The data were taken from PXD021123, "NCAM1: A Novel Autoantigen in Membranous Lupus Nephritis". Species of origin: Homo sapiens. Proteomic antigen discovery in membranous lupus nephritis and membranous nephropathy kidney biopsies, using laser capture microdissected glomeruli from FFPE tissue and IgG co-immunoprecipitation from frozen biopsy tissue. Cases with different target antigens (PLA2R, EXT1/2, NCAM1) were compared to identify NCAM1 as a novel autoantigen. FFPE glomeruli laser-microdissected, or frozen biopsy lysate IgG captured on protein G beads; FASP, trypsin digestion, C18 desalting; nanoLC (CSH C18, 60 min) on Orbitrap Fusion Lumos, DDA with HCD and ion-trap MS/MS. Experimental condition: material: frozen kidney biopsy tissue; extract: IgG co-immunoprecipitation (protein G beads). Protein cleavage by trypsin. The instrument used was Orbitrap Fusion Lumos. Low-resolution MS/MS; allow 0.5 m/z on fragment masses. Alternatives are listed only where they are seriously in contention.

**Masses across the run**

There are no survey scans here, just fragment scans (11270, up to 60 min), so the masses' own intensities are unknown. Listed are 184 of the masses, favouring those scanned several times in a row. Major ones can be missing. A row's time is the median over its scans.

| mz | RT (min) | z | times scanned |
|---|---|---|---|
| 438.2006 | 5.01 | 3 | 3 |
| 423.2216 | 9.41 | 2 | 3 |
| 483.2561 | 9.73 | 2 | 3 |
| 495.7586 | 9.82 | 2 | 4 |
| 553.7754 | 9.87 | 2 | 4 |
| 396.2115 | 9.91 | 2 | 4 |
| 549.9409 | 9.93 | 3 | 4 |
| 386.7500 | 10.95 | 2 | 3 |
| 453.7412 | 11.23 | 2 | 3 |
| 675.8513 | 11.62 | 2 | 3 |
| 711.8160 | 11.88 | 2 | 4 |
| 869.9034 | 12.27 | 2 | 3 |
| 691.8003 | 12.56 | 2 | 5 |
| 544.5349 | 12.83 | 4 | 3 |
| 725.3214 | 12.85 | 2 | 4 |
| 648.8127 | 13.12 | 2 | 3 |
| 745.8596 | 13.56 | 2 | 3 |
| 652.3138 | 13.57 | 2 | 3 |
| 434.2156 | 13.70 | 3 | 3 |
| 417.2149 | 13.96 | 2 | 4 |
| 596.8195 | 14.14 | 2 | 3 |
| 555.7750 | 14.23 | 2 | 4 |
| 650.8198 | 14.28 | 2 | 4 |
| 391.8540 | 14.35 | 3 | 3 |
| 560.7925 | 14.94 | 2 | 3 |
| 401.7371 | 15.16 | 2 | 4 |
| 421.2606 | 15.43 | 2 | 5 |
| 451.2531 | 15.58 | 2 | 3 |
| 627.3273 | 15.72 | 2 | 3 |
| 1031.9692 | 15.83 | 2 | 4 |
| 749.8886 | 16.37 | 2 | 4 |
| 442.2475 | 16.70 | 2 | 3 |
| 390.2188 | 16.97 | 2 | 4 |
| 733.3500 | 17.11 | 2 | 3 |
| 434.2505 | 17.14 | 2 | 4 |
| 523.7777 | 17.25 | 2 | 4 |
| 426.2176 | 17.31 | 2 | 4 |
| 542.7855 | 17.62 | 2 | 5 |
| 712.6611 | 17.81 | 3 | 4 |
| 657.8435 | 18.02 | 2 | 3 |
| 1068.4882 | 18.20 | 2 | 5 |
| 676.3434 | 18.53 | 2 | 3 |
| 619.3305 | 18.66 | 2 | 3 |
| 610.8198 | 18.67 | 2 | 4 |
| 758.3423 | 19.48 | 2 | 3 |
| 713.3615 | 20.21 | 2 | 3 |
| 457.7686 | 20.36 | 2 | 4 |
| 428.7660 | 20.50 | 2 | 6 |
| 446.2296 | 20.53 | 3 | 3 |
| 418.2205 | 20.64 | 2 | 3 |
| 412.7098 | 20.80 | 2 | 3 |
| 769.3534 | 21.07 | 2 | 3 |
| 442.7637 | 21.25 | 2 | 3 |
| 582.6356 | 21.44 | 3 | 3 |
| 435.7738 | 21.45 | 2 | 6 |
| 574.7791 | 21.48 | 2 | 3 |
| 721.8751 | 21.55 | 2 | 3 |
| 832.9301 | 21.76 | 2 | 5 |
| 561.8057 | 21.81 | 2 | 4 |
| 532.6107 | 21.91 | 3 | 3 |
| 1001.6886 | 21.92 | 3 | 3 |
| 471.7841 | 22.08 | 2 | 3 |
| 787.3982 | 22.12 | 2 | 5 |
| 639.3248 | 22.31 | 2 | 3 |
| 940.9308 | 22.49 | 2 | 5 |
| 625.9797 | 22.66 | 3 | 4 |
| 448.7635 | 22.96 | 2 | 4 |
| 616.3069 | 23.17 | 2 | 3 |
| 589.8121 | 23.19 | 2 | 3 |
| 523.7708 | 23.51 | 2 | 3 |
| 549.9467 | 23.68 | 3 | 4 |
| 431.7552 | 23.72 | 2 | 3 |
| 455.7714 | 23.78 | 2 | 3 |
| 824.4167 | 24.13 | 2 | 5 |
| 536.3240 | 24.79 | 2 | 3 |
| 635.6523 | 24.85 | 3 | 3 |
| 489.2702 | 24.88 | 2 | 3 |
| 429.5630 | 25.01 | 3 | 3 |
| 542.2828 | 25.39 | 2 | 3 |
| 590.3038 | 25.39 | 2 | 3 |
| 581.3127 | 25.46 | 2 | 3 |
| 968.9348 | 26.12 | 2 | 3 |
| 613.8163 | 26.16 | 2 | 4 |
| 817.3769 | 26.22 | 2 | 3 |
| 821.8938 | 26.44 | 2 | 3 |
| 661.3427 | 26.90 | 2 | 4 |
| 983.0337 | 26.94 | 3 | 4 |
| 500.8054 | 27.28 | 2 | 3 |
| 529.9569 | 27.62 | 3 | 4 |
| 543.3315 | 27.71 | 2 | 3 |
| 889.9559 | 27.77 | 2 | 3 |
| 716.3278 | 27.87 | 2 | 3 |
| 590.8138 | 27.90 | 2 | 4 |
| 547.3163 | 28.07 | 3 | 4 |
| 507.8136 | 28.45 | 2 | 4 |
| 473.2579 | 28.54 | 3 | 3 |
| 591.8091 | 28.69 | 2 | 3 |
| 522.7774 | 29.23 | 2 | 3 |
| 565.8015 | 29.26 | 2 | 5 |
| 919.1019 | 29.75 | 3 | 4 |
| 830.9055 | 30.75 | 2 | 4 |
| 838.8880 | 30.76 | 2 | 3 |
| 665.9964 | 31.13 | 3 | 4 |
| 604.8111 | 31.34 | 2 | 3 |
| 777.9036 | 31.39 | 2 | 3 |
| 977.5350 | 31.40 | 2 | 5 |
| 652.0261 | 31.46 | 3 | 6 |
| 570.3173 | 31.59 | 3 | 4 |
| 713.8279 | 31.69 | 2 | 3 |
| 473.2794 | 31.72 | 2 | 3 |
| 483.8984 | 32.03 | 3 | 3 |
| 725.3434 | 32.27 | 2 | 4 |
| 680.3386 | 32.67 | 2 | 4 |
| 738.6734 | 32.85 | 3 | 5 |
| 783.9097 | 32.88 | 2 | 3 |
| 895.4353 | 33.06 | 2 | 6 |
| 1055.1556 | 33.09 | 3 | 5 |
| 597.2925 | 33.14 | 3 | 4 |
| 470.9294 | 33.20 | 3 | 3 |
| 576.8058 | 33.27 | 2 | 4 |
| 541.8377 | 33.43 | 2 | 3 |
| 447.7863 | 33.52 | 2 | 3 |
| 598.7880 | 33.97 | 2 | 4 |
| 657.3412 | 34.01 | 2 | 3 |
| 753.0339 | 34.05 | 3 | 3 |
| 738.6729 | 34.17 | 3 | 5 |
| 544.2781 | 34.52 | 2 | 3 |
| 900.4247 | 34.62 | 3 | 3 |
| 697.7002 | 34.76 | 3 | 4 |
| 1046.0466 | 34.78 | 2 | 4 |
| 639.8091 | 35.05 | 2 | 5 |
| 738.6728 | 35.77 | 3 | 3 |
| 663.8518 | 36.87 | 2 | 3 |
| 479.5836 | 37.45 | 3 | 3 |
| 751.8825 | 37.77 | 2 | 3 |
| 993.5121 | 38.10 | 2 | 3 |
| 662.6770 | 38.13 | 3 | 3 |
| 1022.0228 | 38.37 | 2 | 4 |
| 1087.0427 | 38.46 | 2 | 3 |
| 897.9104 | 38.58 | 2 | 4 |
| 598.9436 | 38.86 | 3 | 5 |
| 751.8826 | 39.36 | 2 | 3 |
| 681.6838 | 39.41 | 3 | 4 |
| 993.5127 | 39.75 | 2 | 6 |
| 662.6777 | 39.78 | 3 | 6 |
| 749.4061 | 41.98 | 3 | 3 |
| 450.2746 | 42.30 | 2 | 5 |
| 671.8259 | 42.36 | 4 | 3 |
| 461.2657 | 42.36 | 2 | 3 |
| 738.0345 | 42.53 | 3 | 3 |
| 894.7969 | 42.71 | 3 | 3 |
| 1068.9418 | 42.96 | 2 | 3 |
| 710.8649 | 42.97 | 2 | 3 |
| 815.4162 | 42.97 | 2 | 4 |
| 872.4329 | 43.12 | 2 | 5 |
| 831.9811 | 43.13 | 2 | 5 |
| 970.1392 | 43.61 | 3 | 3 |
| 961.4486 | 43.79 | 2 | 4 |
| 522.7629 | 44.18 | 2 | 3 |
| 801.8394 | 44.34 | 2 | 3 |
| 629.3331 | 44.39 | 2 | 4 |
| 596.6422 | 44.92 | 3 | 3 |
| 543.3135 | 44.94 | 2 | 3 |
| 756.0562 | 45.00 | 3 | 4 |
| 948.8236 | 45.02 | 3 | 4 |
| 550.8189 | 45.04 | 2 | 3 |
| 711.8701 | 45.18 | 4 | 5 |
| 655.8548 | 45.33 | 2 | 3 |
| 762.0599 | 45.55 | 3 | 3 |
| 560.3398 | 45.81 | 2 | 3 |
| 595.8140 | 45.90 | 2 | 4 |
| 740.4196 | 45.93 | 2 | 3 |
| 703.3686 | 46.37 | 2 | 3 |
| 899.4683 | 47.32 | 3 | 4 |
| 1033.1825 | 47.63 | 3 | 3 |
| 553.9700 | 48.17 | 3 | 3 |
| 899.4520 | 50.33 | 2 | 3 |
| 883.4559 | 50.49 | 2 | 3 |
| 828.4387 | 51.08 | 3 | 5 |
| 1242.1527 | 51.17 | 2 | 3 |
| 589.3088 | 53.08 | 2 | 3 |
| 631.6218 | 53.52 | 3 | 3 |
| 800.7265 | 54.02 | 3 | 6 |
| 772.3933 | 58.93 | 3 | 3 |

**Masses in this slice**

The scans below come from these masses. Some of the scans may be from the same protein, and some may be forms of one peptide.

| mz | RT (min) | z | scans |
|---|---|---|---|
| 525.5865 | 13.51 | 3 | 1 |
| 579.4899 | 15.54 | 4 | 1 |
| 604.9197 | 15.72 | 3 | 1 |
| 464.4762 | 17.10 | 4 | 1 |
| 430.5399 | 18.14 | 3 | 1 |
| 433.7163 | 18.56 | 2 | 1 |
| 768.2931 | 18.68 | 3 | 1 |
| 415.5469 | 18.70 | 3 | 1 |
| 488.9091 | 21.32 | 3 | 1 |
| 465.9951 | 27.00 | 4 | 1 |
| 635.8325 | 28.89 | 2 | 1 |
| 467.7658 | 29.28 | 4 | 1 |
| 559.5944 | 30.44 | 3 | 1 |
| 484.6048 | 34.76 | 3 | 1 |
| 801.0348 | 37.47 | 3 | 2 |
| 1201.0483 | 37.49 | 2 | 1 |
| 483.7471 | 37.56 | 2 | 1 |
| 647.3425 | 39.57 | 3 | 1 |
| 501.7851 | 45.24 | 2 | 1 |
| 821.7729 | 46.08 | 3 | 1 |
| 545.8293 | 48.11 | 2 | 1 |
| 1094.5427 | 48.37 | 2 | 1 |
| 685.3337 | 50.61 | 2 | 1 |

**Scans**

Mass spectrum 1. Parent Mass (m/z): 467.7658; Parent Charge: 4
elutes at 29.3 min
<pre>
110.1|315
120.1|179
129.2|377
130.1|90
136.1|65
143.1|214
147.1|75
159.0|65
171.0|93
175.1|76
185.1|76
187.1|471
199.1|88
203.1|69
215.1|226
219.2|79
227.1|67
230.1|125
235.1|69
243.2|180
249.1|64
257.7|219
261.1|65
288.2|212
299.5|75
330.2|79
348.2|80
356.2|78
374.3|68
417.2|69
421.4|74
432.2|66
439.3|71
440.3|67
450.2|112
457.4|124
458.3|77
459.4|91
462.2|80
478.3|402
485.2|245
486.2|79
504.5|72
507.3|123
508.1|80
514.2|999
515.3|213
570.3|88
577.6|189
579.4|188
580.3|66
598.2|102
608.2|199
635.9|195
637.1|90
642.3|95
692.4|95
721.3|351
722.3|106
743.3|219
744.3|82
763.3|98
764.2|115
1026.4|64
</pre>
Ions assigned:
mz,ion
175.1,y1
288.2,y2
417.2,y3
514.2,y4
257.7,y4++
642.3,y5
743.3,y6
457.4,y8++
579.4,y10++
635.9,y11++
692.4,y12++
235.1,b2
348.2,b3
485.2,b4
243.2,b4++
598.2,b5
356.2,b6++
478.3,b8++
1026.4,b9
330.2,b3-H2O
570.3,a5 or y10-H2O++
110.1,Imm-H
486.2,b4 M+1
515.3,y4 M+1
744.3,y6 M+1
Suggested sequence: HPLHLLEDAVTKPELR
ID confidence: high, 90%

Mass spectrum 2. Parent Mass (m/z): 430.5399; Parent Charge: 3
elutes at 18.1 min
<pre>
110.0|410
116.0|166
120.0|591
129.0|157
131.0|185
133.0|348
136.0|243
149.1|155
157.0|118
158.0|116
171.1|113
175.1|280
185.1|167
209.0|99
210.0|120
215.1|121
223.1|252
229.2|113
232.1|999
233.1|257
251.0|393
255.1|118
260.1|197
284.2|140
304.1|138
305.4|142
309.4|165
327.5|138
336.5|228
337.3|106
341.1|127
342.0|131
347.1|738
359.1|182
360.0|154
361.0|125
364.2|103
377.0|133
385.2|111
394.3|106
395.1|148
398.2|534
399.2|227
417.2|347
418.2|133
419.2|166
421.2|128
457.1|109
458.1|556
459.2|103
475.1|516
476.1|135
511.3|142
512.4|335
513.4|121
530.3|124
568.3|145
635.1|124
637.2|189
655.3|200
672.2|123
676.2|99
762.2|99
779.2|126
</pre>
Ions assigned:
mz,ion
175.1,y1
232.1,y2
347.1,y3
475.1,y4
635.1,y5
779.2,y7
398.2,b3
511.3,b4
568.3,b5
655.3,b6
457.1,y4-H2O
458.1,y4-NH3
110.0,Imm-H
120.0,Imm-F
459.2,y4-NH3 M+1
476.1,y4 M+1
Suggested sequence: FLHIGSC(cam)QDGR
ID confidence: very high, 99%
Source protein: Complement component C6 (C6, P13671)

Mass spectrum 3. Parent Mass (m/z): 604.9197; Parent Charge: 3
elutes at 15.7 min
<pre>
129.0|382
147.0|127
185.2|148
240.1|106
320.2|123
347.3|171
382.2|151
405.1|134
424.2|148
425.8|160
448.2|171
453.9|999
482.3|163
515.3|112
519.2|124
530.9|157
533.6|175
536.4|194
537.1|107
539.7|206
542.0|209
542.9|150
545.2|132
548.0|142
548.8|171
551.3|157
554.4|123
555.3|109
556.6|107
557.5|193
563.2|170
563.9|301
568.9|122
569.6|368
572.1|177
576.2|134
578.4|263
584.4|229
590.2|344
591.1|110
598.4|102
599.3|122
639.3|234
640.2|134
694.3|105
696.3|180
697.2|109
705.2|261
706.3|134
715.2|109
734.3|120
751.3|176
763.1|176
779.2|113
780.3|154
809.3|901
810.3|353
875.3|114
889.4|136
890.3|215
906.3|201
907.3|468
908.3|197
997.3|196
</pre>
Ions assigned:
mz,ion
147.0,y1
405.1,y3
906.3,y7
453.9,y7++
907.3,b7
129.0,y1-H2O
889.4,b7-H2O or y7-NH3
908.3,b7 M+1
Suggested sequence: WIM(ox)MEAEGEWEEEK
ID confidence: low, 40%
Lower-ranked matches: WIMM(ox)EAEGEWEEEK - very low, 35%
Source protein: Microtubule-actin cross-linking factor 1, isoforms 6/7 (MACF1, O94854), if the peptide is right

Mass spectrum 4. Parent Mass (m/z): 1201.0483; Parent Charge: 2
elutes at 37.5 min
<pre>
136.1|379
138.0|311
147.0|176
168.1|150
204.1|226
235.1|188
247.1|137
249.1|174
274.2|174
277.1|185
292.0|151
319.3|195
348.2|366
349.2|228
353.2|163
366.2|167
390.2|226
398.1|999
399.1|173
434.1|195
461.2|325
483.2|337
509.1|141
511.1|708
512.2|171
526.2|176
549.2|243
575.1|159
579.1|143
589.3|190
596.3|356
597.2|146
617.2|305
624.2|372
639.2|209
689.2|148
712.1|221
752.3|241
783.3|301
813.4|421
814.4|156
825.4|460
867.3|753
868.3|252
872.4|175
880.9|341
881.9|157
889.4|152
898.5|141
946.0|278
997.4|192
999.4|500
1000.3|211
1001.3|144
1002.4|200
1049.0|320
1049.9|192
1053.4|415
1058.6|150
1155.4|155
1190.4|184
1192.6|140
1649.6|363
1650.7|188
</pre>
Ions assigned:
mz,ion
147.0,y1
867.3,y7
1053.4,y9
1190.4,y10
1649.6,y14
825.4,y14++
889.4,y15++
946.0,y16++
1002.4,y17++
235.1,b2
398.1,b3
511.1,b4
624.2,b5
752.3,b6
483.2,a4
399.1,b3 M+1
512.2,b4 M+1
868.3,y7 M+1
1650.7,y14 M+1
Suggested sequence: YAYLLQPSQFHGEPC(cam)NFSDK
ID confidence: very high, 99%
Source protein: Complement component C8 beta chain (C8B, P07358)

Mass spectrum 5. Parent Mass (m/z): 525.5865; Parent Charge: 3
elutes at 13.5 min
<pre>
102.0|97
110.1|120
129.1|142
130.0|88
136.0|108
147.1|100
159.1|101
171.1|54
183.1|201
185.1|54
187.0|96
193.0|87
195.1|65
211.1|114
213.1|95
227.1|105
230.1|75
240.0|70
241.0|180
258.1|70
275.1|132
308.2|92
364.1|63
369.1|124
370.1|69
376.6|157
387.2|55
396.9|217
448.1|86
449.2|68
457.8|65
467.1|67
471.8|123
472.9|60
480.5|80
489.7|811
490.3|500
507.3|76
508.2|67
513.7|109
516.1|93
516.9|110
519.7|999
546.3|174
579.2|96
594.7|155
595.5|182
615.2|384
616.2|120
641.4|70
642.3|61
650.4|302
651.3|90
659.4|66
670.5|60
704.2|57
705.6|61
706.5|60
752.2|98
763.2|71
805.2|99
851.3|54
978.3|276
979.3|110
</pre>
Ions assigned:
mz,ion
147.1,y1
275.1,y3
615.2,y6
308.2,y6++
752.2,y7
376.6,y7++
978.3,y9
489.7,y9++
546.3,y10++
594.7,y11++
396.9,y11+++
659.4,y12++
387.2,b3
129.1,y1-H2O
240.0,b2-H2O
241.0,b2-NH3
369.1,b3-H2O
467.1,b4-NH3
579.2,b5-H2O
471.8,b8-H2O++
230.1,a2
480.5,b8++ or y9-H2O++
650.4,y12-H2O++ or b11++
519.7,parent-H2O+++
110.1,Imm-H
616.2,y6 M+1
979.3,y9 M+1
Suggested sequence: QEEPLPEHPQDGAK
ID confidence: very high, 99%
Source protein: Multidrug and toxin extrusion protein 1 (SLC47A1, Q96FL8)

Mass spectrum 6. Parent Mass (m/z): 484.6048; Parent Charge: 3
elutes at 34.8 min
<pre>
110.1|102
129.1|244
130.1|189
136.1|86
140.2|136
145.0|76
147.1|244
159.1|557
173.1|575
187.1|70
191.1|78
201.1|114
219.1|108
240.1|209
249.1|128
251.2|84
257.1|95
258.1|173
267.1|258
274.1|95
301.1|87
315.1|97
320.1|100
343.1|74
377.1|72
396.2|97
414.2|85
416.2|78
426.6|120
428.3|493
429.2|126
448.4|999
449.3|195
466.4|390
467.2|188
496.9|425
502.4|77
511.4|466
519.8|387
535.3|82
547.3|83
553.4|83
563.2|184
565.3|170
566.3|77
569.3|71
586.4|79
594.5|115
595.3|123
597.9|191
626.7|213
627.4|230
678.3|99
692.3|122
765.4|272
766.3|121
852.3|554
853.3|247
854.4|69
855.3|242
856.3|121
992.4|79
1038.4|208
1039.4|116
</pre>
Ions assigned:
mz,ion
147.1,y1
428.3,y4
565.3,y5
678.3,y6
765.4,y7
852.3,y8
426.6,y8++
1038.4,y9
519.8,y9++
569.3,y10++
597.9,y11++
145.0,b2
258.1,b3
315.1,b4
414.2,b5
547.3,y5-H2O
240.1,b3-H2O
396.2,b5-H2O
159.1,Imm-W
429.2,y4 M+1
566.3,y5 M+1
766.3,y7 M+1
853.3,y8 M+1
1039.4,y9 M+1
Suggested sequence: GSLGVWSSIHPALK
ID confidence: very high, 99%
Source protein: Sodium-dependent neutral amino acid transporter B(0)AT1 (SLC6A19, Q695T7)

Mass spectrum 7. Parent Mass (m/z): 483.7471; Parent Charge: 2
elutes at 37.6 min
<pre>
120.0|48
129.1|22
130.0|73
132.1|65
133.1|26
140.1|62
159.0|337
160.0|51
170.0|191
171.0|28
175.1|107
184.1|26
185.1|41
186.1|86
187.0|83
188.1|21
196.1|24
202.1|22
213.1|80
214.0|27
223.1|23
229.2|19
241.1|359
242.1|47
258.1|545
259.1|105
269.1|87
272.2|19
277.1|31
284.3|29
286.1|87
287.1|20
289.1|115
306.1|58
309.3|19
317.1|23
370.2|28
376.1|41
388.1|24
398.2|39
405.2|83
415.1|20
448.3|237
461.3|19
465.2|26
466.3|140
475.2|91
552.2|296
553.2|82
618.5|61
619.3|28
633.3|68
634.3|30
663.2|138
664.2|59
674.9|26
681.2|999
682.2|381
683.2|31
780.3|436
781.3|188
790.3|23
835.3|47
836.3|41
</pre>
Ions assigned:
mz,ion
175.1,y1
306.1,y2
405.2,y3
552.2,y4
681.2,y5
780.3,y6
286.1,b2
415.1,b3
289.1,y2-NH3
388.1,y3-NH3
663.2,y5-H2O
269.1,b2-NH3
258.1,a2
633.3,a5
120.0,Imm-F
553.2,y4 M+1
682.2,y5 M+1
781.3,y6 M+1
Suggested sequence: WVEFVMR
ID confidence: very high, 99%
Source protein: UDP-glucuronosyltransferase 1A9 (UGT1A9, O60656) (or a close relative)

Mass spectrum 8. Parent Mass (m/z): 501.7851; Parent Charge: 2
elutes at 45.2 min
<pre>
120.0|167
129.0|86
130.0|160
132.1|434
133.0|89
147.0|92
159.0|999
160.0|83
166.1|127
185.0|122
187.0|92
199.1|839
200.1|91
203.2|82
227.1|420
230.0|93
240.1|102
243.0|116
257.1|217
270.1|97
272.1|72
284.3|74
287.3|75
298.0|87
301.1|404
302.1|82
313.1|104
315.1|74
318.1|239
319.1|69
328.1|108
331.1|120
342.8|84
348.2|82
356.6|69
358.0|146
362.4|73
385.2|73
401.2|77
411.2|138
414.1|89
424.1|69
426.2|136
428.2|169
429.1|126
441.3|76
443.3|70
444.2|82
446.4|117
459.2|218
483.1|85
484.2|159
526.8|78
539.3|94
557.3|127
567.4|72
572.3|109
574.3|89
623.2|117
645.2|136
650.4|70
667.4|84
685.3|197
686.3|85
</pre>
Ions assigned:
mz,ion
132.1,y1
318.1,y2
574.3,y4
227.1,b2
328.1,b3
557.3,b5
685.3,b6
428.2,y3-H2O
411.2,b4-H2O
539.3,b5-H2O
199.1,a2
401.2,a4
159.0,Imm-W
686.3,b6 M+1
Suggested sequence: LITTQQWL
ID confidence: very high, 99%
Source protein: ATP synthase F(0) complex subunit a (MT-ATP6, P00846)

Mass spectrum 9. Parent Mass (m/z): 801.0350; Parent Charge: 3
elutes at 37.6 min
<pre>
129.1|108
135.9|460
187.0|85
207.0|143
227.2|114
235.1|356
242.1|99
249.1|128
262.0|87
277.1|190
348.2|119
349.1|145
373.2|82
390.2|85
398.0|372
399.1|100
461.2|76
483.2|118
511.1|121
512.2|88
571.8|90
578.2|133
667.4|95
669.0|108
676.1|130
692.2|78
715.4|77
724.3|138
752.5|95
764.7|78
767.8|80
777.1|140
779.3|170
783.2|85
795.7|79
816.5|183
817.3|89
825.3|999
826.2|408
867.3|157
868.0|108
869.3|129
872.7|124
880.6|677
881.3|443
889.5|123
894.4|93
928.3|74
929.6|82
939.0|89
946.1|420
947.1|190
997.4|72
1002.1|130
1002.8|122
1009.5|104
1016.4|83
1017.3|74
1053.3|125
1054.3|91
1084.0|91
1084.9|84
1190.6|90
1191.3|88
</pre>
Same neutral mass as scan 4, at another charge and at about the same time. Shared peaks include scan 4's b4, y7, y9, y10, y14++, y15++, y16++ and y17++.
Ions assigned:
mz,ion
262.0,y2
349.1,y3
867.3,y7
1053.3,y9
1190.6,y10
777.1,y13++
825.3,y14++
889.5,y15++
946.1,y16++
1002.8,y17++
1084.0,y18++
235.1,b2
398.0,b3
511.1,b4
129.1,y1-H2O
880.6,y15-H2O++
207.0,a2
669.0,y11++ or y17+++
724.3,a6 or y12-H2O++
816.5,b14++ or y14-H2O++
135.9,Imm-Y
399.1,b3 M+1
1054.3,y9 M+1
Suggested sequence: YAYLLQPSQFHGEPC(cam)NFSDK
ID confidence: very high, 99%
Source protein: Complement component C8 beta chain (C8B, P07358)

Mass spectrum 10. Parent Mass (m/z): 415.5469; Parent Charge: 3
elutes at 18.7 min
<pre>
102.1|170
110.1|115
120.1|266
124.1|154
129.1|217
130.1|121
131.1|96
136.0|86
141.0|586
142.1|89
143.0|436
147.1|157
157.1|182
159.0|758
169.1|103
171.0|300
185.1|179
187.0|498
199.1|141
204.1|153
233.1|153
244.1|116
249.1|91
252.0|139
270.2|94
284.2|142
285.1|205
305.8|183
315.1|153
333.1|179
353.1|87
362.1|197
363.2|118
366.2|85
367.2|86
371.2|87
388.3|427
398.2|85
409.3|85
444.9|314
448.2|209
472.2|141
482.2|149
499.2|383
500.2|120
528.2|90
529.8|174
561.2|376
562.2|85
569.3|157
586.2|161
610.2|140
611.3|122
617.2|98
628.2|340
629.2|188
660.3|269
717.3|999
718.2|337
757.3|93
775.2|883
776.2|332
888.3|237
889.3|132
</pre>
Ions assigned:
mz,ion
147.1,y1
362.1,y3
499.2,y4
628.2,y5
775.2,y6
388.3,y6++
888.3,y7
444.9,y7++
529.8,y9++
187.0,b2
244.1,b3
617.2,b6
482.2,y4-NH3
159.0,a2
110.1,Imm-H
120.1,Imm-F
500.2,y4 M+1
776.2,y6 M+1
889.3,y7 M+1
Suggested sequence: GEGLIFEHNTK
ID confidence: very high, 99%
Source protein: Amino acid transporter heavy chain SLC3A1 (SLC3A1, Q07837)

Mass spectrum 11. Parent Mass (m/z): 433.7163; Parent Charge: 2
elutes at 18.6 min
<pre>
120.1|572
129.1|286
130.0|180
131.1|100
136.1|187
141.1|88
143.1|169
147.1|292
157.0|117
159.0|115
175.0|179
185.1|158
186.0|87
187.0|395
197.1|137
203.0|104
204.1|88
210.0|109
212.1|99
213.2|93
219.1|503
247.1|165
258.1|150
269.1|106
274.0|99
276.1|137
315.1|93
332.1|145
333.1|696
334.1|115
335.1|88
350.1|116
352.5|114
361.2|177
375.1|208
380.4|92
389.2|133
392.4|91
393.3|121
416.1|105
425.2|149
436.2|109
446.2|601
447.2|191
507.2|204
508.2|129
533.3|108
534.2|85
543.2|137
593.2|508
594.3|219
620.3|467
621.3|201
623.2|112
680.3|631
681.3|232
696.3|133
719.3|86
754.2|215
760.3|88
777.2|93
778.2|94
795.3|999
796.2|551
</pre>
Ions assigned:
mz,ion
147.1,y1
276.1,y2
333.1,y3
533.3,y5
680.3,y6
187.0,b2
334.1,b3
129.1,y1-H2O
315.1,y3-H2O
159.0,a2
258.1,y2-H2O or y5-H2O++
120.1,Imm-F
681.3,y6 M+1
Suggested sequence: (ac)-GSFLSGEK
ID confidence: very high, 99%
Source protein: Isoform 6 of Inactive tyrosine-protein kinase 7 (PTK7, Q13308-6)

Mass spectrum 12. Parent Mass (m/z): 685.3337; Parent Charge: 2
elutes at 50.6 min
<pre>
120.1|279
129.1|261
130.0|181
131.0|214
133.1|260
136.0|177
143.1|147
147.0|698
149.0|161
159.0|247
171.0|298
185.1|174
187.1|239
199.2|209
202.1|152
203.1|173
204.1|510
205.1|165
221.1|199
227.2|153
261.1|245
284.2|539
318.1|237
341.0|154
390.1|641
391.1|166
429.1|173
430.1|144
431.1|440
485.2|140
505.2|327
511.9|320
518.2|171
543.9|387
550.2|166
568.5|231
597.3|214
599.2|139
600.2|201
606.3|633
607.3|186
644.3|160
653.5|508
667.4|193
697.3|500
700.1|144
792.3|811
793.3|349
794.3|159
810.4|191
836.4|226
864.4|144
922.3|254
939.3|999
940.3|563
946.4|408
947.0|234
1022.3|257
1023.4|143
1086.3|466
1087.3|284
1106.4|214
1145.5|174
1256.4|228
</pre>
Ions assigned:
mz,ion
147.0,y1
204.1,y2
390.1,y3
505.2,y4
606.3,y5
792.3,y6
939.3,y7
1086.3,y8
543.9,y8++
600.2,y9++
171.0,b2
284.2,b3
431.1,b4
129.1,y1-H2O
187.1,y2-NH3
922.3,y7-NH3
143.1,a2
550.2,a5
120.1,Imm-F
159.0,Imm-W
391.1,y3 M+1
607.3,y5 M+1
793.3,y6 M+1
940.3,y7 M+1
1087.3,y8 M+1
Suggested sequence: LGLM(ox)FWTDWGK
ID confidence: very high, 99%
Source protein: Low-density lipoprotein receptor-related protein 2 (LRP2, P98164)

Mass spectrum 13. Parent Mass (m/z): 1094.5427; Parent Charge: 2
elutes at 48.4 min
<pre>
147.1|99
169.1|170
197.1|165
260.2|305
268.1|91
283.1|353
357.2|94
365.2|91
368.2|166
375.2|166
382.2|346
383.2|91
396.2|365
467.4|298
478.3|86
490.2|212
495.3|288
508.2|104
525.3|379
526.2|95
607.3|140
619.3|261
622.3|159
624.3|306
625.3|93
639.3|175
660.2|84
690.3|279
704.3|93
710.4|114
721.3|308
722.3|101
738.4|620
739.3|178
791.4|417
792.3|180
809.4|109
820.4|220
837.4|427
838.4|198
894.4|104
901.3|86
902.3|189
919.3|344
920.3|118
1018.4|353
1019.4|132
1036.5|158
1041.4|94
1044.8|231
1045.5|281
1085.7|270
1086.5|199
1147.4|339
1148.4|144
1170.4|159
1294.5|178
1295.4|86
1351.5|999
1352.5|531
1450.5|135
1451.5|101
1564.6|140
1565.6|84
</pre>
Ions assigned:
mz,ion
147.1,y1
260.2,y2
375.2,y3
490.2,y4
619.3,y5
690.3,y6
791.4,y7
919.3,y8
1018.4,y9
1147.4,y10
1294.5,y11
1351.5,y12
1564.6,y14
1045.5,y19++
197.1,b2
268.1,b3
382.2,b4
495.3,b5
624.3,b6
738.4,b7
837.4,b8
894.4,b9
1041.4,b10
357.2,y3-H2O
901.3,y8-H2O
902.3,y8-NH3
365.2,b4-NH3
478.3,b5-NH3
607.3,b6-NH3
721.3,b7-NH3
820.4,b8-NH3
169.1,a2
467.4,a5
710.4,a7
809.4,a8
1085.7,parent-H2O++
383.2,b4 M+1
625.3,b6 M+1
722.3,b7-NH3 M+1
739.3,b7 M+1
792.3,y7 M+1
838.4,b8 M+1
920.3,y8 M+1
1019.4,y9 M+1
1148.4,y10 M+1
1295.4,y11 M+1
1352.5,y12 M+1
1565.6,y14 M+1
Suggested sequence: VPANLENVGFEVQTAEDDLK
ID confidence: very high, 99%
Source protein: Complement component C6 (C6, P13671)

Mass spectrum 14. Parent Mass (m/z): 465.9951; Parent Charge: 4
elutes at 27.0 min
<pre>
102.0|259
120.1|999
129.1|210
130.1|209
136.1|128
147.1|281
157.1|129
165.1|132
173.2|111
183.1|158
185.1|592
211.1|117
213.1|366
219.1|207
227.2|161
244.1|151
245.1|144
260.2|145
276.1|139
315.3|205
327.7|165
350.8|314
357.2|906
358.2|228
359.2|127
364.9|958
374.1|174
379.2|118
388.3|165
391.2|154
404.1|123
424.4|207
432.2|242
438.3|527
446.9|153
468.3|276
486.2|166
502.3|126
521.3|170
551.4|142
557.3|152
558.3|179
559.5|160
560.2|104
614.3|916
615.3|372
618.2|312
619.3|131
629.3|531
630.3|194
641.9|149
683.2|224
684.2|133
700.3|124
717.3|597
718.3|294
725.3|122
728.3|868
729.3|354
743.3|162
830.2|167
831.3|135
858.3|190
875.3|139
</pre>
Ions assigned:
mz,ion
147.1,y1
260.2,y2
357.2,y3
486.2,y4
557.3,y5
614.3,y6
743.3,y7
558.3,b5
629.3,b6
315.3,b6++
728.3,b7
364.9,b7++
438.3,b8++
129.1,y1-H2O
468.3,y4-H2O
502.3,b9++ or b14+++
858.3,y8 or b16++
120.1,Imm-F
358.2,y3 M+1
615.3,y6 M+1
630.3,b6 M+1
729.3,b7 M+1
Suggested sequence: LHHGLAVFQDEGAEPLK
ID confidence: very high, 99%
Source protein: Complement C4-A (C4A, P0C0L4) (or a close relative)

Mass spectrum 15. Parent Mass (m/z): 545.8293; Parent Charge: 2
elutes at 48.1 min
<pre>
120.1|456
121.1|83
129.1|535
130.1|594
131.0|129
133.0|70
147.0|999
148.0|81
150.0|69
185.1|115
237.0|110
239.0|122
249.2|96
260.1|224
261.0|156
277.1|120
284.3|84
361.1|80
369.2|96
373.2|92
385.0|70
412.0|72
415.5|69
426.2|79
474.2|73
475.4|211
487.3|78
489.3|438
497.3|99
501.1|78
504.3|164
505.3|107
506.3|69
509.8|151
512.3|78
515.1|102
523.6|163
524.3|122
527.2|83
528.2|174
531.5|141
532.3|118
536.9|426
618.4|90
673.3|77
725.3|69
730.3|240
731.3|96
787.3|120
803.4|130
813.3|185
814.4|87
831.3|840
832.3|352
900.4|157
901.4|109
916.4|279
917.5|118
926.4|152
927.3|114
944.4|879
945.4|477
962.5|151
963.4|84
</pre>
Ions assigned:
mz,ion
147.0,y1
260.1,y2
361.1,y3
474.2,y4
504.3,b4
730.3,b6
831.3,b7
944.4,b8
129.1,y1-H2O
373.2,b3-H2O
487.3,b4-NH3
926.4,b8-H2O
813.3,y7 or b7-H2O
536.9,parent-H2O++
731.3,b6 M+1
832.3,b7 M+1
945.4,b8 M+1
Suggested sequence: YNLLILTLQ
ID confidence: very high, 99%
Source protein: Mucolipin-3 (MCOLN3, Q8TDD5)

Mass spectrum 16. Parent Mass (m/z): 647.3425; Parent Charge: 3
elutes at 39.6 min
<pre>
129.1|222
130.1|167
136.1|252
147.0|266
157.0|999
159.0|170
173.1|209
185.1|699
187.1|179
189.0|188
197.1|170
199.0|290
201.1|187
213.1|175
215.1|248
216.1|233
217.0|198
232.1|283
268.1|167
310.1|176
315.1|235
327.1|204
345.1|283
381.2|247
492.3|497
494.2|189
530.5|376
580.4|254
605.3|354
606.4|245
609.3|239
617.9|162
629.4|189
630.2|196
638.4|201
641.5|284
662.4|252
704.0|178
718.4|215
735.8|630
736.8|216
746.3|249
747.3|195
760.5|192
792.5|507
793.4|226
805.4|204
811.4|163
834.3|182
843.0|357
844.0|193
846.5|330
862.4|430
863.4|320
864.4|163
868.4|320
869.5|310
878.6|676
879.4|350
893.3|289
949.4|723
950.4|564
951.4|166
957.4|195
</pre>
Ions assigned:
mz,ion
147.0,y1
580.4,y5
862.4,b19++
129.1,y1-H2O
201.1,y2-NH3
805.4,y8-H2O
199.0,b2-NH3
630.2,b6-H2O
641.5,parent-H2O+++
Suggested sequence: KSC(cam)GSKVAGGAGGGVSKPHAK
ID confidence: high, 90%
Source protein: Transcription factor SOX-4 (SOX4, Q06945)

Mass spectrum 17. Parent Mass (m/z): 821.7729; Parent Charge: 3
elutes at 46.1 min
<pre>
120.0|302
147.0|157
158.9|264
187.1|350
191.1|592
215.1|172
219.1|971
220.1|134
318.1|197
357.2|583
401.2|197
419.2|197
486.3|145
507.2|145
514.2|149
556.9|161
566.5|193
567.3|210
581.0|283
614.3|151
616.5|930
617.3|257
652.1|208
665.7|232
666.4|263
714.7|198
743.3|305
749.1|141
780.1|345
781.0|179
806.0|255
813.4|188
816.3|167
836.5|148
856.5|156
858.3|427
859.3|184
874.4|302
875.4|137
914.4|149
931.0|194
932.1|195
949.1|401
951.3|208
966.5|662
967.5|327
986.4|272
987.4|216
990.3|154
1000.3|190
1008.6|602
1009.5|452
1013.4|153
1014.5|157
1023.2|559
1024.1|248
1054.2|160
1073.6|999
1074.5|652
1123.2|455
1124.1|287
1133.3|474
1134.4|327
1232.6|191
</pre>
Compared with scan 14, this peptide measures about 602.35 Da heavier. The peaks in common include that scan's y1, y3, y4, y6 and y7. Moved by the same mass, divided by the ion's charge: scan 14's b6++ to 616.5 (b12++ here), b7++ to 665.7 (b13++ here).
Ions assigned:
mz,ion
147.0,y1
357.2,y3
486.3,y4
614.3,y6
743.3,y7
858.3,y8
986.4,y9
1133.3,y10
567.3,y10++
1232.6,y11
652.1,y12++
806.0,y15++
874.4,y16++
931.0,y17++
966.5,y18++
1023.2,y19++
1073.6,y20++
1123.2,y21++
749.1,y21+++
219.1,b2
318.1,b3
419.2,b4
990.3,b9
581.0,b11++
616.5,b12++
665.7,b13++
1054.2,b20++
514.2,b5-H2O
191.1,a2
120.0,Imm-F
859.3,y8 M+1
987.4,y9 M+1
1134.4,y10 M+1
Suggested sequence: AFVTIALHHGLAVFQDEGAEPLK
ID confidence: very high, 99%
Source protein: Complement C4-A (C4A, P0C0L4) (or a close relative)

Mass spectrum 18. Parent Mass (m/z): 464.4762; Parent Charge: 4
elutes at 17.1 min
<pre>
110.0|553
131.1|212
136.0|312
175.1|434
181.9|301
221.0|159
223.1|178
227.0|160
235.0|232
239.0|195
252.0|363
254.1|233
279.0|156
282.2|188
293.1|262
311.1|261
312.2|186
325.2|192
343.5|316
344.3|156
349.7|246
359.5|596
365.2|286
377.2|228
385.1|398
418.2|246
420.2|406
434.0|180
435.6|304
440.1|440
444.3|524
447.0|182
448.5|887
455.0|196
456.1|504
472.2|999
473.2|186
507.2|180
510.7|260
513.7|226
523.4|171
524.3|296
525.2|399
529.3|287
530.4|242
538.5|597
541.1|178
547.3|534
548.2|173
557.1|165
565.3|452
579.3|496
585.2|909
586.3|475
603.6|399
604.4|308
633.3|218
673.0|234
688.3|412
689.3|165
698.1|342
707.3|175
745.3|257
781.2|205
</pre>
Ions assigned:
mz,ion
175.1,y1
472.2,y3
585.2,y4
293.1,y4++
349.7,y5++
547.3,y8++
603.6,y9++
448.5,y10+++
252.0,b2
365.2,b3
325.2,b5++
510.7,b8++
579.3,b9++
745.3,b6-NH3
110.0,Imm-H
473.2,y3 M+1
Suggested sequence: NHIM(ox)HLEEHLLC(cam)HR
ID confidence: very high, 99%
Source protein: UDP-glucuronosyltransferase 1A9 (UGT1A9, O60656)

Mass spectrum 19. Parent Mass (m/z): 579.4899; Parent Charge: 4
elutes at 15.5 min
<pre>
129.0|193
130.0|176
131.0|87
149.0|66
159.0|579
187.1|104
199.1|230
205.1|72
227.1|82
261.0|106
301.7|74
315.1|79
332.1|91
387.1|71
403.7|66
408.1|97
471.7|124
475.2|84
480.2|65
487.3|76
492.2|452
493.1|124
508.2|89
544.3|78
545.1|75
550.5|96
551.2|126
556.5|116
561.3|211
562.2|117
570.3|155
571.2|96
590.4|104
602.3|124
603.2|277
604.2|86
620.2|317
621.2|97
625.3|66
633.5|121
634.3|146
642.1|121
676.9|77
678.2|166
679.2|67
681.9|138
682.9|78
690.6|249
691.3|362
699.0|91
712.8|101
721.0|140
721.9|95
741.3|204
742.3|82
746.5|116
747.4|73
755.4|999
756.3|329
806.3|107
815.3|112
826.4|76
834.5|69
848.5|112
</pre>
Ions assigned:
mz,ion
261.0,y2
332.1,y3
492.2,y4
620.2,y5
806.3,y6
403.7,y6++
227.1,b2
387.1,b3
590.4,b9++
755.4,b12++
848.5,b13++
315.1,y3-NH3
475.2,y4-NH3
834.5,y13-H2O++
681.9,b11-H2O++
746.5,b12-H2O++
199.1,a2
602.3,y5-H2O or a5
159.0,Imm-W
493.1,y4 M+1
621.2,y5 M+1
Suggested sequence: LLC(cam)ENHHC(cam)DSNEWQC(cam)ANK
ID confidence: very high, 99%
Source protein: Low-density lipoprotein receptor-related protein 2 (LRP2, P98164)

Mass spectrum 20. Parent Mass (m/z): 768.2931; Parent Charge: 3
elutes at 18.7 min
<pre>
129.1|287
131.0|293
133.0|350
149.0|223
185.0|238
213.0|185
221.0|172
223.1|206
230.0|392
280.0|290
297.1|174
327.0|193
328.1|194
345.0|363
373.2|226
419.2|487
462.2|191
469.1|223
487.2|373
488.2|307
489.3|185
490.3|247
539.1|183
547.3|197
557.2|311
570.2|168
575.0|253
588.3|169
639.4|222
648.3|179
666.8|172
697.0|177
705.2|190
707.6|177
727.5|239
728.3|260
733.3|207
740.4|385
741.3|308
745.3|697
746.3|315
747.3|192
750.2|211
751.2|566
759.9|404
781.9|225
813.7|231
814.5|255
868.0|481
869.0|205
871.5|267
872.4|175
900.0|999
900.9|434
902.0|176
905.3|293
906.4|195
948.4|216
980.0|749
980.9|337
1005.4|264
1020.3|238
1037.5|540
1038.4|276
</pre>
Ions assigned:
mz,ion
419.2,y3
547.3,y4
648.3,y5
745.3,y6
373.2,y6++
905.3,y7
1020.3,y8
575.0,y9++
639.4,y10++
697.0,y11++
740.4,y12++
813.7,y13++
871.5,y14++
900.0,y15++
980.0,y16++
1037.5,y17++
230.0,b2
345.0,b3
728.3,y6-NH3
327.0,b3-H2O
328.1,b3-NH3
746.3,y6 M+1
906.4,y7 M+1
Suggested sequence: DNDC(cam)GDM(ox)SDEKDC(cam)PTQPFR
ID confidence: very high, 99%
Source protein: Low-density lipoprotein receptor-related protein 2 (LRP2, P98164)

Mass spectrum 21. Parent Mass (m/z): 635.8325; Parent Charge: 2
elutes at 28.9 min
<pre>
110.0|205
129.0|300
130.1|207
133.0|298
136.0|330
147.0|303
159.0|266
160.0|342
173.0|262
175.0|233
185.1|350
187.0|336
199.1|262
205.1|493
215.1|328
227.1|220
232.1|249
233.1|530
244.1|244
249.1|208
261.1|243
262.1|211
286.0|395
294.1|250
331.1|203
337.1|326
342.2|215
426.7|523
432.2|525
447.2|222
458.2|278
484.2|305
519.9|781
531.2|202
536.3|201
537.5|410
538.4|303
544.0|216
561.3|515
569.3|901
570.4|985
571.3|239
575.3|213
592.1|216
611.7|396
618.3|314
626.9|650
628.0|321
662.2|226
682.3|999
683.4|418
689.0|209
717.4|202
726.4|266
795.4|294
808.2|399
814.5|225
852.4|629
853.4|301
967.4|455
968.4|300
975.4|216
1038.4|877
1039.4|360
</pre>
Ions assigned:
mz,ion
175.0,y1
232.1,y2
331.1,y3
432.2,y4
569.3,y5
682.3,y6
795.4,y7
852.4,y8
426.7,y8++
967.4,y9
484.2,y9++
1038.4,y10
519.9,y10++
570.4,y11++
233.1,b2
286.0,b3-H2O
458.2,b5-H2O
205.1,a2
215.1,b2-H2O or y2-NH3
626.9,parent-H2O++
110.0,Imm-H
683.4,y6 M+1
853.4,y8 M+1
968.4,y9 M+1
Suggested sequence: MTADGILHTVGR
ID confidence: very high, 99%
Source protein: Solute carrier family 22 member 11 (SLC22A11, Q9NSA0)

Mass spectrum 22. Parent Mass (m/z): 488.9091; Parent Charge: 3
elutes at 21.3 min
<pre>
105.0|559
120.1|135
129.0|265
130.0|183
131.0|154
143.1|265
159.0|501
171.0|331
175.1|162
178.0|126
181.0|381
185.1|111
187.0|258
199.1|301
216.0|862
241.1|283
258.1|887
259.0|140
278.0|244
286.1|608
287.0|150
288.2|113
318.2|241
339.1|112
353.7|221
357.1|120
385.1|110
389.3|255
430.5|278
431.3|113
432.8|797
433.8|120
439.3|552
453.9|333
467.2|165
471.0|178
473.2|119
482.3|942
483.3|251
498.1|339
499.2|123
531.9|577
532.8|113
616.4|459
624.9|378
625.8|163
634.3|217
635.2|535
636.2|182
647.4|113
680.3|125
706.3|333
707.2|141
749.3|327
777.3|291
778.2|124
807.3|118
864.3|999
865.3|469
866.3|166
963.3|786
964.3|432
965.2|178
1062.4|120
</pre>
Ions assigned:
mz,ion
175.1,y1
473.2,y4
706.3,b7
353.7,b7++
777.3,b8
389.3,b8++
864.3,b9
432.8,b9++
385.1,y3-NH3
187.0,a2
707.2,b7 M+1
778.2,b8 M+1
865.3,b9 M+1
Suggested sequence: ITSEMGSASQANIR
ID confidence: high, 85%
Source protein: HEAT repeat-containing protein 1 (HEATR1, Q9H583)

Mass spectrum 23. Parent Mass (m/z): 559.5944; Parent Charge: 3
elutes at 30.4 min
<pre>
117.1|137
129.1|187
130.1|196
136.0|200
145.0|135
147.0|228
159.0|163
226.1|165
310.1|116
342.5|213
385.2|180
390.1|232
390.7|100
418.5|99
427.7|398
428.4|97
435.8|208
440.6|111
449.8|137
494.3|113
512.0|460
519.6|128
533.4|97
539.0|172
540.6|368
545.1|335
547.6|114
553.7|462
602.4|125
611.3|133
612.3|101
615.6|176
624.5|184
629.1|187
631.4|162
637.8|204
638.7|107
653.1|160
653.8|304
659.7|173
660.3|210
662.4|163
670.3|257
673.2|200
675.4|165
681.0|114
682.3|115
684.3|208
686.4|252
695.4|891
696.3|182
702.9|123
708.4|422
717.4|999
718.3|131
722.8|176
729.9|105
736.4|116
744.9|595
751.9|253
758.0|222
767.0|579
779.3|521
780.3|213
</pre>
Ions assigned: none made
Suggested sequence: no peptide assigned

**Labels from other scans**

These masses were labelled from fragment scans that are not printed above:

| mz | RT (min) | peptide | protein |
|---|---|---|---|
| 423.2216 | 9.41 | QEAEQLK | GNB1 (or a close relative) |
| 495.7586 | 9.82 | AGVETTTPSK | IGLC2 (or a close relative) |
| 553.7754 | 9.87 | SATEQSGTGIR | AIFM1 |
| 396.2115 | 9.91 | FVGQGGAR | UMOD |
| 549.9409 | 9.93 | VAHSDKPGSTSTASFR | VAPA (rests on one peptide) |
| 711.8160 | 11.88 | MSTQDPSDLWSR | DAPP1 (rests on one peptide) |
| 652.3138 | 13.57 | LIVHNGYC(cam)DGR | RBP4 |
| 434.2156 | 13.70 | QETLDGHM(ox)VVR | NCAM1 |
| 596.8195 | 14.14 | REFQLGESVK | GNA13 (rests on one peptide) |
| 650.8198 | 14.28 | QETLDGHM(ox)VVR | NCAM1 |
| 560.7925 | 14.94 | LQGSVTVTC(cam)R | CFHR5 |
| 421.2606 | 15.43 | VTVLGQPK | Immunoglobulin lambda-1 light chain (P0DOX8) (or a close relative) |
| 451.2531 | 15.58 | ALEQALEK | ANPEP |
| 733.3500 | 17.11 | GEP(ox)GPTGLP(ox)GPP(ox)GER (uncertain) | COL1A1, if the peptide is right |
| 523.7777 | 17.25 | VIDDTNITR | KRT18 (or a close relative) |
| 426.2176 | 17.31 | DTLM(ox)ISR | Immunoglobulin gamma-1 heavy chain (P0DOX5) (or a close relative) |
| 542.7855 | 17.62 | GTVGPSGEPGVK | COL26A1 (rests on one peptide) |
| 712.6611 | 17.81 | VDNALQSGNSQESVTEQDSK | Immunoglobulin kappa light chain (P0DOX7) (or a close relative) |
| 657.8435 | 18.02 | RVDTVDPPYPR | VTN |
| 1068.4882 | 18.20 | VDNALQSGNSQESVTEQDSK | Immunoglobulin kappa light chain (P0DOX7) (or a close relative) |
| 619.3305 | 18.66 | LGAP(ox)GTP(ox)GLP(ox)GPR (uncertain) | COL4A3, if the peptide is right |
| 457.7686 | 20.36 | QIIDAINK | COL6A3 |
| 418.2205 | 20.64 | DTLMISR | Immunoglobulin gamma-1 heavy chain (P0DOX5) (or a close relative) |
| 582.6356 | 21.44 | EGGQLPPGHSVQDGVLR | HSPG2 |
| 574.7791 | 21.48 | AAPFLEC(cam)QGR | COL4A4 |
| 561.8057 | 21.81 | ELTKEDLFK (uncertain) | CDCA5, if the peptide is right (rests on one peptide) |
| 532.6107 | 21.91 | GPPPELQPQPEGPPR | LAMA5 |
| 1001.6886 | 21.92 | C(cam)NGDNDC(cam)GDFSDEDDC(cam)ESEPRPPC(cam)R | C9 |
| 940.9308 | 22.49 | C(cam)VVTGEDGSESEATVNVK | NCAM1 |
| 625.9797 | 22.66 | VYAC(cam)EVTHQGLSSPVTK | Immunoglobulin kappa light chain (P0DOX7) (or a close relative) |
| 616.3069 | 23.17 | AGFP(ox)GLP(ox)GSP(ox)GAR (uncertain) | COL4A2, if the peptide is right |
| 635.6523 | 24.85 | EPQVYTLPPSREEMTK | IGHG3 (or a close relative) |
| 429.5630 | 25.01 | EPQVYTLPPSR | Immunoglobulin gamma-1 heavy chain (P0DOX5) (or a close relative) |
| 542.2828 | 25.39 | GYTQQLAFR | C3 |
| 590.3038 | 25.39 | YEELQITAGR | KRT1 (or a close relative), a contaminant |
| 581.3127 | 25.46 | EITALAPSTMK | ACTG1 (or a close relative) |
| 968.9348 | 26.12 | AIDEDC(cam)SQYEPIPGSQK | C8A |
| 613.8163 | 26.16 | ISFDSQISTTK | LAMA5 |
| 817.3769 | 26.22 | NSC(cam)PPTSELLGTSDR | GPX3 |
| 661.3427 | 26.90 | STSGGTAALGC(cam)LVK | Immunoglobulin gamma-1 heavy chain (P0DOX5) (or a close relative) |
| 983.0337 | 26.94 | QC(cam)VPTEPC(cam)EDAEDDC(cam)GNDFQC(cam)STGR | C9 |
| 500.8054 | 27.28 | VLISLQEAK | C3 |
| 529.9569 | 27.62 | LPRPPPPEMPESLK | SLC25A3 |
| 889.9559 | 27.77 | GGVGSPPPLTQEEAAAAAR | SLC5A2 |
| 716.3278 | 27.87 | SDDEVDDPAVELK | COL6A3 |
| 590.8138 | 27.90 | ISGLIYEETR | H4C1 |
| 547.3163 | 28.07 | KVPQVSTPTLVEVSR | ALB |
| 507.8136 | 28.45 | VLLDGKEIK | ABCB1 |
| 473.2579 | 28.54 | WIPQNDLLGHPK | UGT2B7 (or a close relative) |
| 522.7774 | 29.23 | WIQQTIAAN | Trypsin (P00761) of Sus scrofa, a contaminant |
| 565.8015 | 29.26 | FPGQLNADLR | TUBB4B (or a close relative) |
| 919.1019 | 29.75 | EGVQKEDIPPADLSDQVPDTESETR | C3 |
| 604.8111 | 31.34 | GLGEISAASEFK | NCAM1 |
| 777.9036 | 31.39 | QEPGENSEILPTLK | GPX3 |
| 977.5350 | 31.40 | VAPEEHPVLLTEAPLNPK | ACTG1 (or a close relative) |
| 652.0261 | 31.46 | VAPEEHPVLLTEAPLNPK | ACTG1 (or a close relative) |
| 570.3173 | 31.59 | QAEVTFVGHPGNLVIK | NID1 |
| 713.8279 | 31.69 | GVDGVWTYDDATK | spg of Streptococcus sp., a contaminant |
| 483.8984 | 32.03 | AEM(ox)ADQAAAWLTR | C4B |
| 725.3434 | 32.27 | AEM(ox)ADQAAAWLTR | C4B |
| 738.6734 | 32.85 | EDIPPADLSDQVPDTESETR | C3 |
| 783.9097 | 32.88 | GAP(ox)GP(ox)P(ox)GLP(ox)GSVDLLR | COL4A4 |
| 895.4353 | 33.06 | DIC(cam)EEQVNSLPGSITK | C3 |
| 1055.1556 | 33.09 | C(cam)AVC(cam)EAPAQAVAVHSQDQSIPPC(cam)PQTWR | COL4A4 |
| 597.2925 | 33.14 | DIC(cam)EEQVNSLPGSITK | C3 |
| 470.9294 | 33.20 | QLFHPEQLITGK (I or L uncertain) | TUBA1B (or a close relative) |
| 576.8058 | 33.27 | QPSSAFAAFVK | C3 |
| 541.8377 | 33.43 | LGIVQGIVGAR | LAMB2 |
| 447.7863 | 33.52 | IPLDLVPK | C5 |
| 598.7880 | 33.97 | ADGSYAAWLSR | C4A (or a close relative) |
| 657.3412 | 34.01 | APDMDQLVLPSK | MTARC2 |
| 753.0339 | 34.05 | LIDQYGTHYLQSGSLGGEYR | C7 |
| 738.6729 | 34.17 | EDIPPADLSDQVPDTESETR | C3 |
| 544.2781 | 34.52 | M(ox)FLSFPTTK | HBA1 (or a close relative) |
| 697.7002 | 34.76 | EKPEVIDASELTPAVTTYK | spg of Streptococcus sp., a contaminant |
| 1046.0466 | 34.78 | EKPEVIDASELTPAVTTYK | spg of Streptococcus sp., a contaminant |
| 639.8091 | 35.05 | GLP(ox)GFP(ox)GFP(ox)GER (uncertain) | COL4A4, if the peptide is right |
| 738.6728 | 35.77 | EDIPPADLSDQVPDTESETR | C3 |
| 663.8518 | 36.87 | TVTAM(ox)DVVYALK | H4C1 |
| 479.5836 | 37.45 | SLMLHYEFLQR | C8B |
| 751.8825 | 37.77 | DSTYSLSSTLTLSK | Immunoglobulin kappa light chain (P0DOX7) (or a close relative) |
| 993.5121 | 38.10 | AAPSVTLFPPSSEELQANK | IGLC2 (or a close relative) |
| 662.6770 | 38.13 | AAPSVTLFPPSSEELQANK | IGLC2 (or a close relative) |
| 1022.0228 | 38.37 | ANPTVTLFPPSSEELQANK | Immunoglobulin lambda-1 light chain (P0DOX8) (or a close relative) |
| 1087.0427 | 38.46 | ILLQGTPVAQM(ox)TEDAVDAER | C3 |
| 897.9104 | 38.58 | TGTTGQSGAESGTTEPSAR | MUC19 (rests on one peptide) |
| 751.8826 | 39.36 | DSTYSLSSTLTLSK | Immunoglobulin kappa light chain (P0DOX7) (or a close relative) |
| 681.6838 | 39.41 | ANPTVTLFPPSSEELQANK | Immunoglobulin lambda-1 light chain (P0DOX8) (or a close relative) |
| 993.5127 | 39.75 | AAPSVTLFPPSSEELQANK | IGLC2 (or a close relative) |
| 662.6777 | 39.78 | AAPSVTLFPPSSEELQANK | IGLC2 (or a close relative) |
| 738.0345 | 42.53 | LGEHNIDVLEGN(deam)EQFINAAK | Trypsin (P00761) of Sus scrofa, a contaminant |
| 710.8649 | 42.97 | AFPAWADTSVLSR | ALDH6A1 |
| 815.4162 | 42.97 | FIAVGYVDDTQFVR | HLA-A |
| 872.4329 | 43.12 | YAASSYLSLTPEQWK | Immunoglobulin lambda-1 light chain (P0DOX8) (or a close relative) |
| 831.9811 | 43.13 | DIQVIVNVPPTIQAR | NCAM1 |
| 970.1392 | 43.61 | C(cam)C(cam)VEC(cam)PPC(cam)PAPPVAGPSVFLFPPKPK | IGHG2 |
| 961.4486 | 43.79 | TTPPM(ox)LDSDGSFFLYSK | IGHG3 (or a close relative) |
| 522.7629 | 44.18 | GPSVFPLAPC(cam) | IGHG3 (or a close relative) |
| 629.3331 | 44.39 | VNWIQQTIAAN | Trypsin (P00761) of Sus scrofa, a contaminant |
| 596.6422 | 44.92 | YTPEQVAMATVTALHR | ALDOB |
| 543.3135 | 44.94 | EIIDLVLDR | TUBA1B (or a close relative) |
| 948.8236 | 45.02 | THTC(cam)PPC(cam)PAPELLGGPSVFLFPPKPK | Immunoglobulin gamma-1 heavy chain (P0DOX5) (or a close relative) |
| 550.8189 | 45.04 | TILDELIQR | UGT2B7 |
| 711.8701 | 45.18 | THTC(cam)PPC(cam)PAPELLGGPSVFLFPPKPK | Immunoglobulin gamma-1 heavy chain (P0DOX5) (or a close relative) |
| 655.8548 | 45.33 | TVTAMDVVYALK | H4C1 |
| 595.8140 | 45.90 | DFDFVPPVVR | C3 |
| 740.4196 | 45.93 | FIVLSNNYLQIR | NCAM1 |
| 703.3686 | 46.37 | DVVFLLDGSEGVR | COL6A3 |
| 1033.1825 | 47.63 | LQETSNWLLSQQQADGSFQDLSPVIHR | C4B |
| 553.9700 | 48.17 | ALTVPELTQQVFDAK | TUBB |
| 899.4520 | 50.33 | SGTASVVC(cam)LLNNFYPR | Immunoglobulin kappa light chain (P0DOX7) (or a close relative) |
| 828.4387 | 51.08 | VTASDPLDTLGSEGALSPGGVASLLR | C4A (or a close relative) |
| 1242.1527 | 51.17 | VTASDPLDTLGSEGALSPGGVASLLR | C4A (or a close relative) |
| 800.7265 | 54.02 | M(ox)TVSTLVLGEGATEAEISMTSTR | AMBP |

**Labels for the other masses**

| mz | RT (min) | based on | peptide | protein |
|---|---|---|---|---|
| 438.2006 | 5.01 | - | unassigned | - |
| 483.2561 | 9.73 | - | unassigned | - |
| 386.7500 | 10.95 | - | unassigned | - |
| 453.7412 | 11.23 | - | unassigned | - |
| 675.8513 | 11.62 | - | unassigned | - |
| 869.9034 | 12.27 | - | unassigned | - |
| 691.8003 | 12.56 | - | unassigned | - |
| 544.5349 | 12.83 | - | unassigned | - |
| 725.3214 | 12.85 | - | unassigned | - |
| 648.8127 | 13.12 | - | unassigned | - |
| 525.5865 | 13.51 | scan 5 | QEEPLPEHPQDGAK | SLC47A1 |
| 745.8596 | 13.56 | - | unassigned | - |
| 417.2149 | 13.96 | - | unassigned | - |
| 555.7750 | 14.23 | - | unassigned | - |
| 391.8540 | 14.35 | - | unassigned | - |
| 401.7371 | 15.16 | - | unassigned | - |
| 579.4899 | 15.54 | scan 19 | LLC(cam)ENHHC(cam)DSNEWQC(cam)ANK | LRP2 |
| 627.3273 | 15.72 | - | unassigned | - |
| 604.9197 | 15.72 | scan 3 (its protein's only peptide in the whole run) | WIM(ox)MEAEGEWEEEK (only a guess) | MACF1, if the peptide is right (rests on one peptide) |
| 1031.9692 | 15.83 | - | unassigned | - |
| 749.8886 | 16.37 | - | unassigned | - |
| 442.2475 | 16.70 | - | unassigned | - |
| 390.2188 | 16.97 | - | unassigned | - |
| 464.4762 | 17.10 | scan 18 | NHIM(ox)HLEEHLLC(cam)HR | UGT1A9 |
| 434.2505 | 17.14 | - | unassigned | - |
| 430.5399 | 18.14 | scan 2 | FLHIGSC(cam)QDGR | C6 |
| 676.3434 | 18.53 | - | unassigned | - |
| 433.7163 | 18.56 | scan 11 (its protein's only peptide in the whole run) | (ac)-GSFLSGEK | PTK7 (rests on one peptide) |
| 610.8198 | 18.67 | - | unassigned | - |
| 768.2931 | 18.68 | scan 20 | DNDC(cam)GDM(ox)SDEKDC(cam)PTQPFR | LRP2 |
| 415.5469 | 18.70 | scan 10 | GEGLIFEHNTK | SLC3A1 |
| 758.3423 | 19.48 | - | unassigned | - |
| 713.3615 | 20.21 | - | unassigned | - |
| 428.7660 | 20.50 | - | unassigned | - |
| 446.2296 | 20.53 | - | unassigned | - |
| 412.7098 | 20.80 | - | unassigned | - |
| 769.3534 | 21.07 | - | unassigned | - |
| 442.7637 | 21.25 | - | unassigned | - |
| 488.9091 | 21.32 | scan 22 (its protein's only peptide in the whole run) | ITSEMGSASQANIR | HEATR1 (rests on one peptide) |
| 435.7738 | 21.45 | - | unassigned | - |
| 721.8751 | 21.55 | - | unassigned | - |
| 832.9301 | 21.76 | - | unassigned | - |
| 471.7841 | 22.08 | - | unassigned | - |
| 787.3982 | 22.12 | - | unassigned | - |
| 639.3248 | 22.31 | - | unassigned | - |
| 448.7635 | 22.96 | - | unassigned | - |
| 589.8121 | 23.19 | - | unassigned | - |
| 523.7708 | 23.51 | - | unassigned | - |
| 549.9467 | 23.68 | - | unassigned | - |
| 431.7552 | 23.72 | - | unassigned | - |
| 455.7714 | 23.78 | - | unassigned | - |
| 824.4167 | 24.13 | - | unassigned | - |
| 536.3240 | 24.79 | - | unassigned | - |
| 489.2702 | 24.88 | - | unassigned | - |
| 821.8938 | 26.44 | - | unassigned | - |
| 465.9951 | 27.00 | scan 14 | LHHGLAVFQDEGAEPLK | C4A (or a close relative) |
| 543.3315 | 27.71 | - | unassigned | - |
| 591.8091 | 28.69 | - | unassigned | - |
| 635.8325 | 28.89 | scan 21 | MTADGILHTVGR | SLC22A11 |
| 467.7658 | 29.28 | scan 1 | HPLHLLEDAVTKPELR | - |
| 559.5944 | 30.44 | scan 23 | unassigned | - |
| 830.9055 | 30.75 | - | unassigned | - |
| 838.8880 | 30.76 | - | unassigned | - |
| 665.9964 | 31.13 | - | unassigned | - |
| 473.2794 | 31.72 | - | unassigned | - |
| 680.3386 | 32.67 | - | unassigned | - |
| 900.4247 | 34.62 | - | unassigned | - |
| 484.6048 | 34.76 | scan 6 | GSLGVWSSIHPALK | SLC6A19 |
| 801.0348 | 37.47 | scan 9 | YAYLLQPSQFHGEPC(cam)NFSDK | C8B |
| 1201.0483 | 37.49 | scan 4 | YAYLLQPSQFHGEPC(cam)NFSDK | C8B |
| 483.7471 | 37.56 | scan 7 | WVEFVMR | UGT1A9 (or a close relative) |
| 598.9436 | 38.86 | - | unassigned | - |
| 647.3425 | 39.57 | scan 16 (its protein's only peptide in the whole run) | KSC(cam)GSKVAGGAGGGVSKPHAK | SOX4 (rests on one peptide) |
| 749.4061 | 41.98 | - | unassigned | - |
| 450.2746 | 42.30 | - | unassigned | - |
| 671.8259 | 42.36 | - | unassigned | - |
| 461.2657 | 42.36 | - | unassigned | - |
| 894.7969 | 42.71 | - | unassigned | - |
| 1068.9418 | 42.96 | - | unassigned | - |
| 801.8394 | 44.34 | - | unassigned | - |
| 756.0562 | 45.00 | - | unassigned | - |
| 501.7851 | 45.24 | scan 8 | LITTQQWL | MT-ATP6 |
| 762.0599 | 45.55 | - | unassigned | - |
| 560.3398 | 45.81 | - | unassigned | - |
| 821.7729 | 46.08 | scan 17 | AFVTIALHHGLAVFQDEGAEPLK | C4A (or a close relative) |
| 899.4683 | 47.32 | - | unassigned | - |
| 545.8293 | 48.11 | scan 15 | YNLLILTLQ | MCOLN3 |
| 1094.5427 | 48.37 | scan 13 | VPANLENVGFEVQTAEDDLK | C6 |
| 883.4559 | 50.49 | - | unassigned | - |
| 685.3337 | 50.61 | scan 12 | LGLM(ox)FWTDWGK | LRP2 |
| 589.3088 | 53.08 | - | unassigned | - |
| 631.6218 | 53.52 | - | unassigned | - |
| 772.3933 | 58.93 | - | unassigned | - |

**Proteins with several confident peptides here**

- Scans 2 and 13: 2 peptides of Complement component C6 (C6, P13671). These scans cover residues 232-251 and 831-841 of its 934 residues.
- Scans 7 and 18: 2 peptides of UDP-glucuronosyltransferase 1A9 (UGT1A9, O60656). These scans cover residues 209-222 and 458-464 of its 530 residues. 1 of the peptides could also come from a close relative.
- Scans 12, 19 and 20: 3 peptides of Low-density lipoprotein receptor-related protein 2 (LRP2, P98164). These scans cover residues 1293-1311, 3587-3604 and 4196-4206 of its 4655 residues.
- Scans 14 and 17: 2 peptides of Complement C4-A (C4A, P0C0L4). These scans cover residues 1143-1165 of its 1744 residues. Each could also come from a close relative.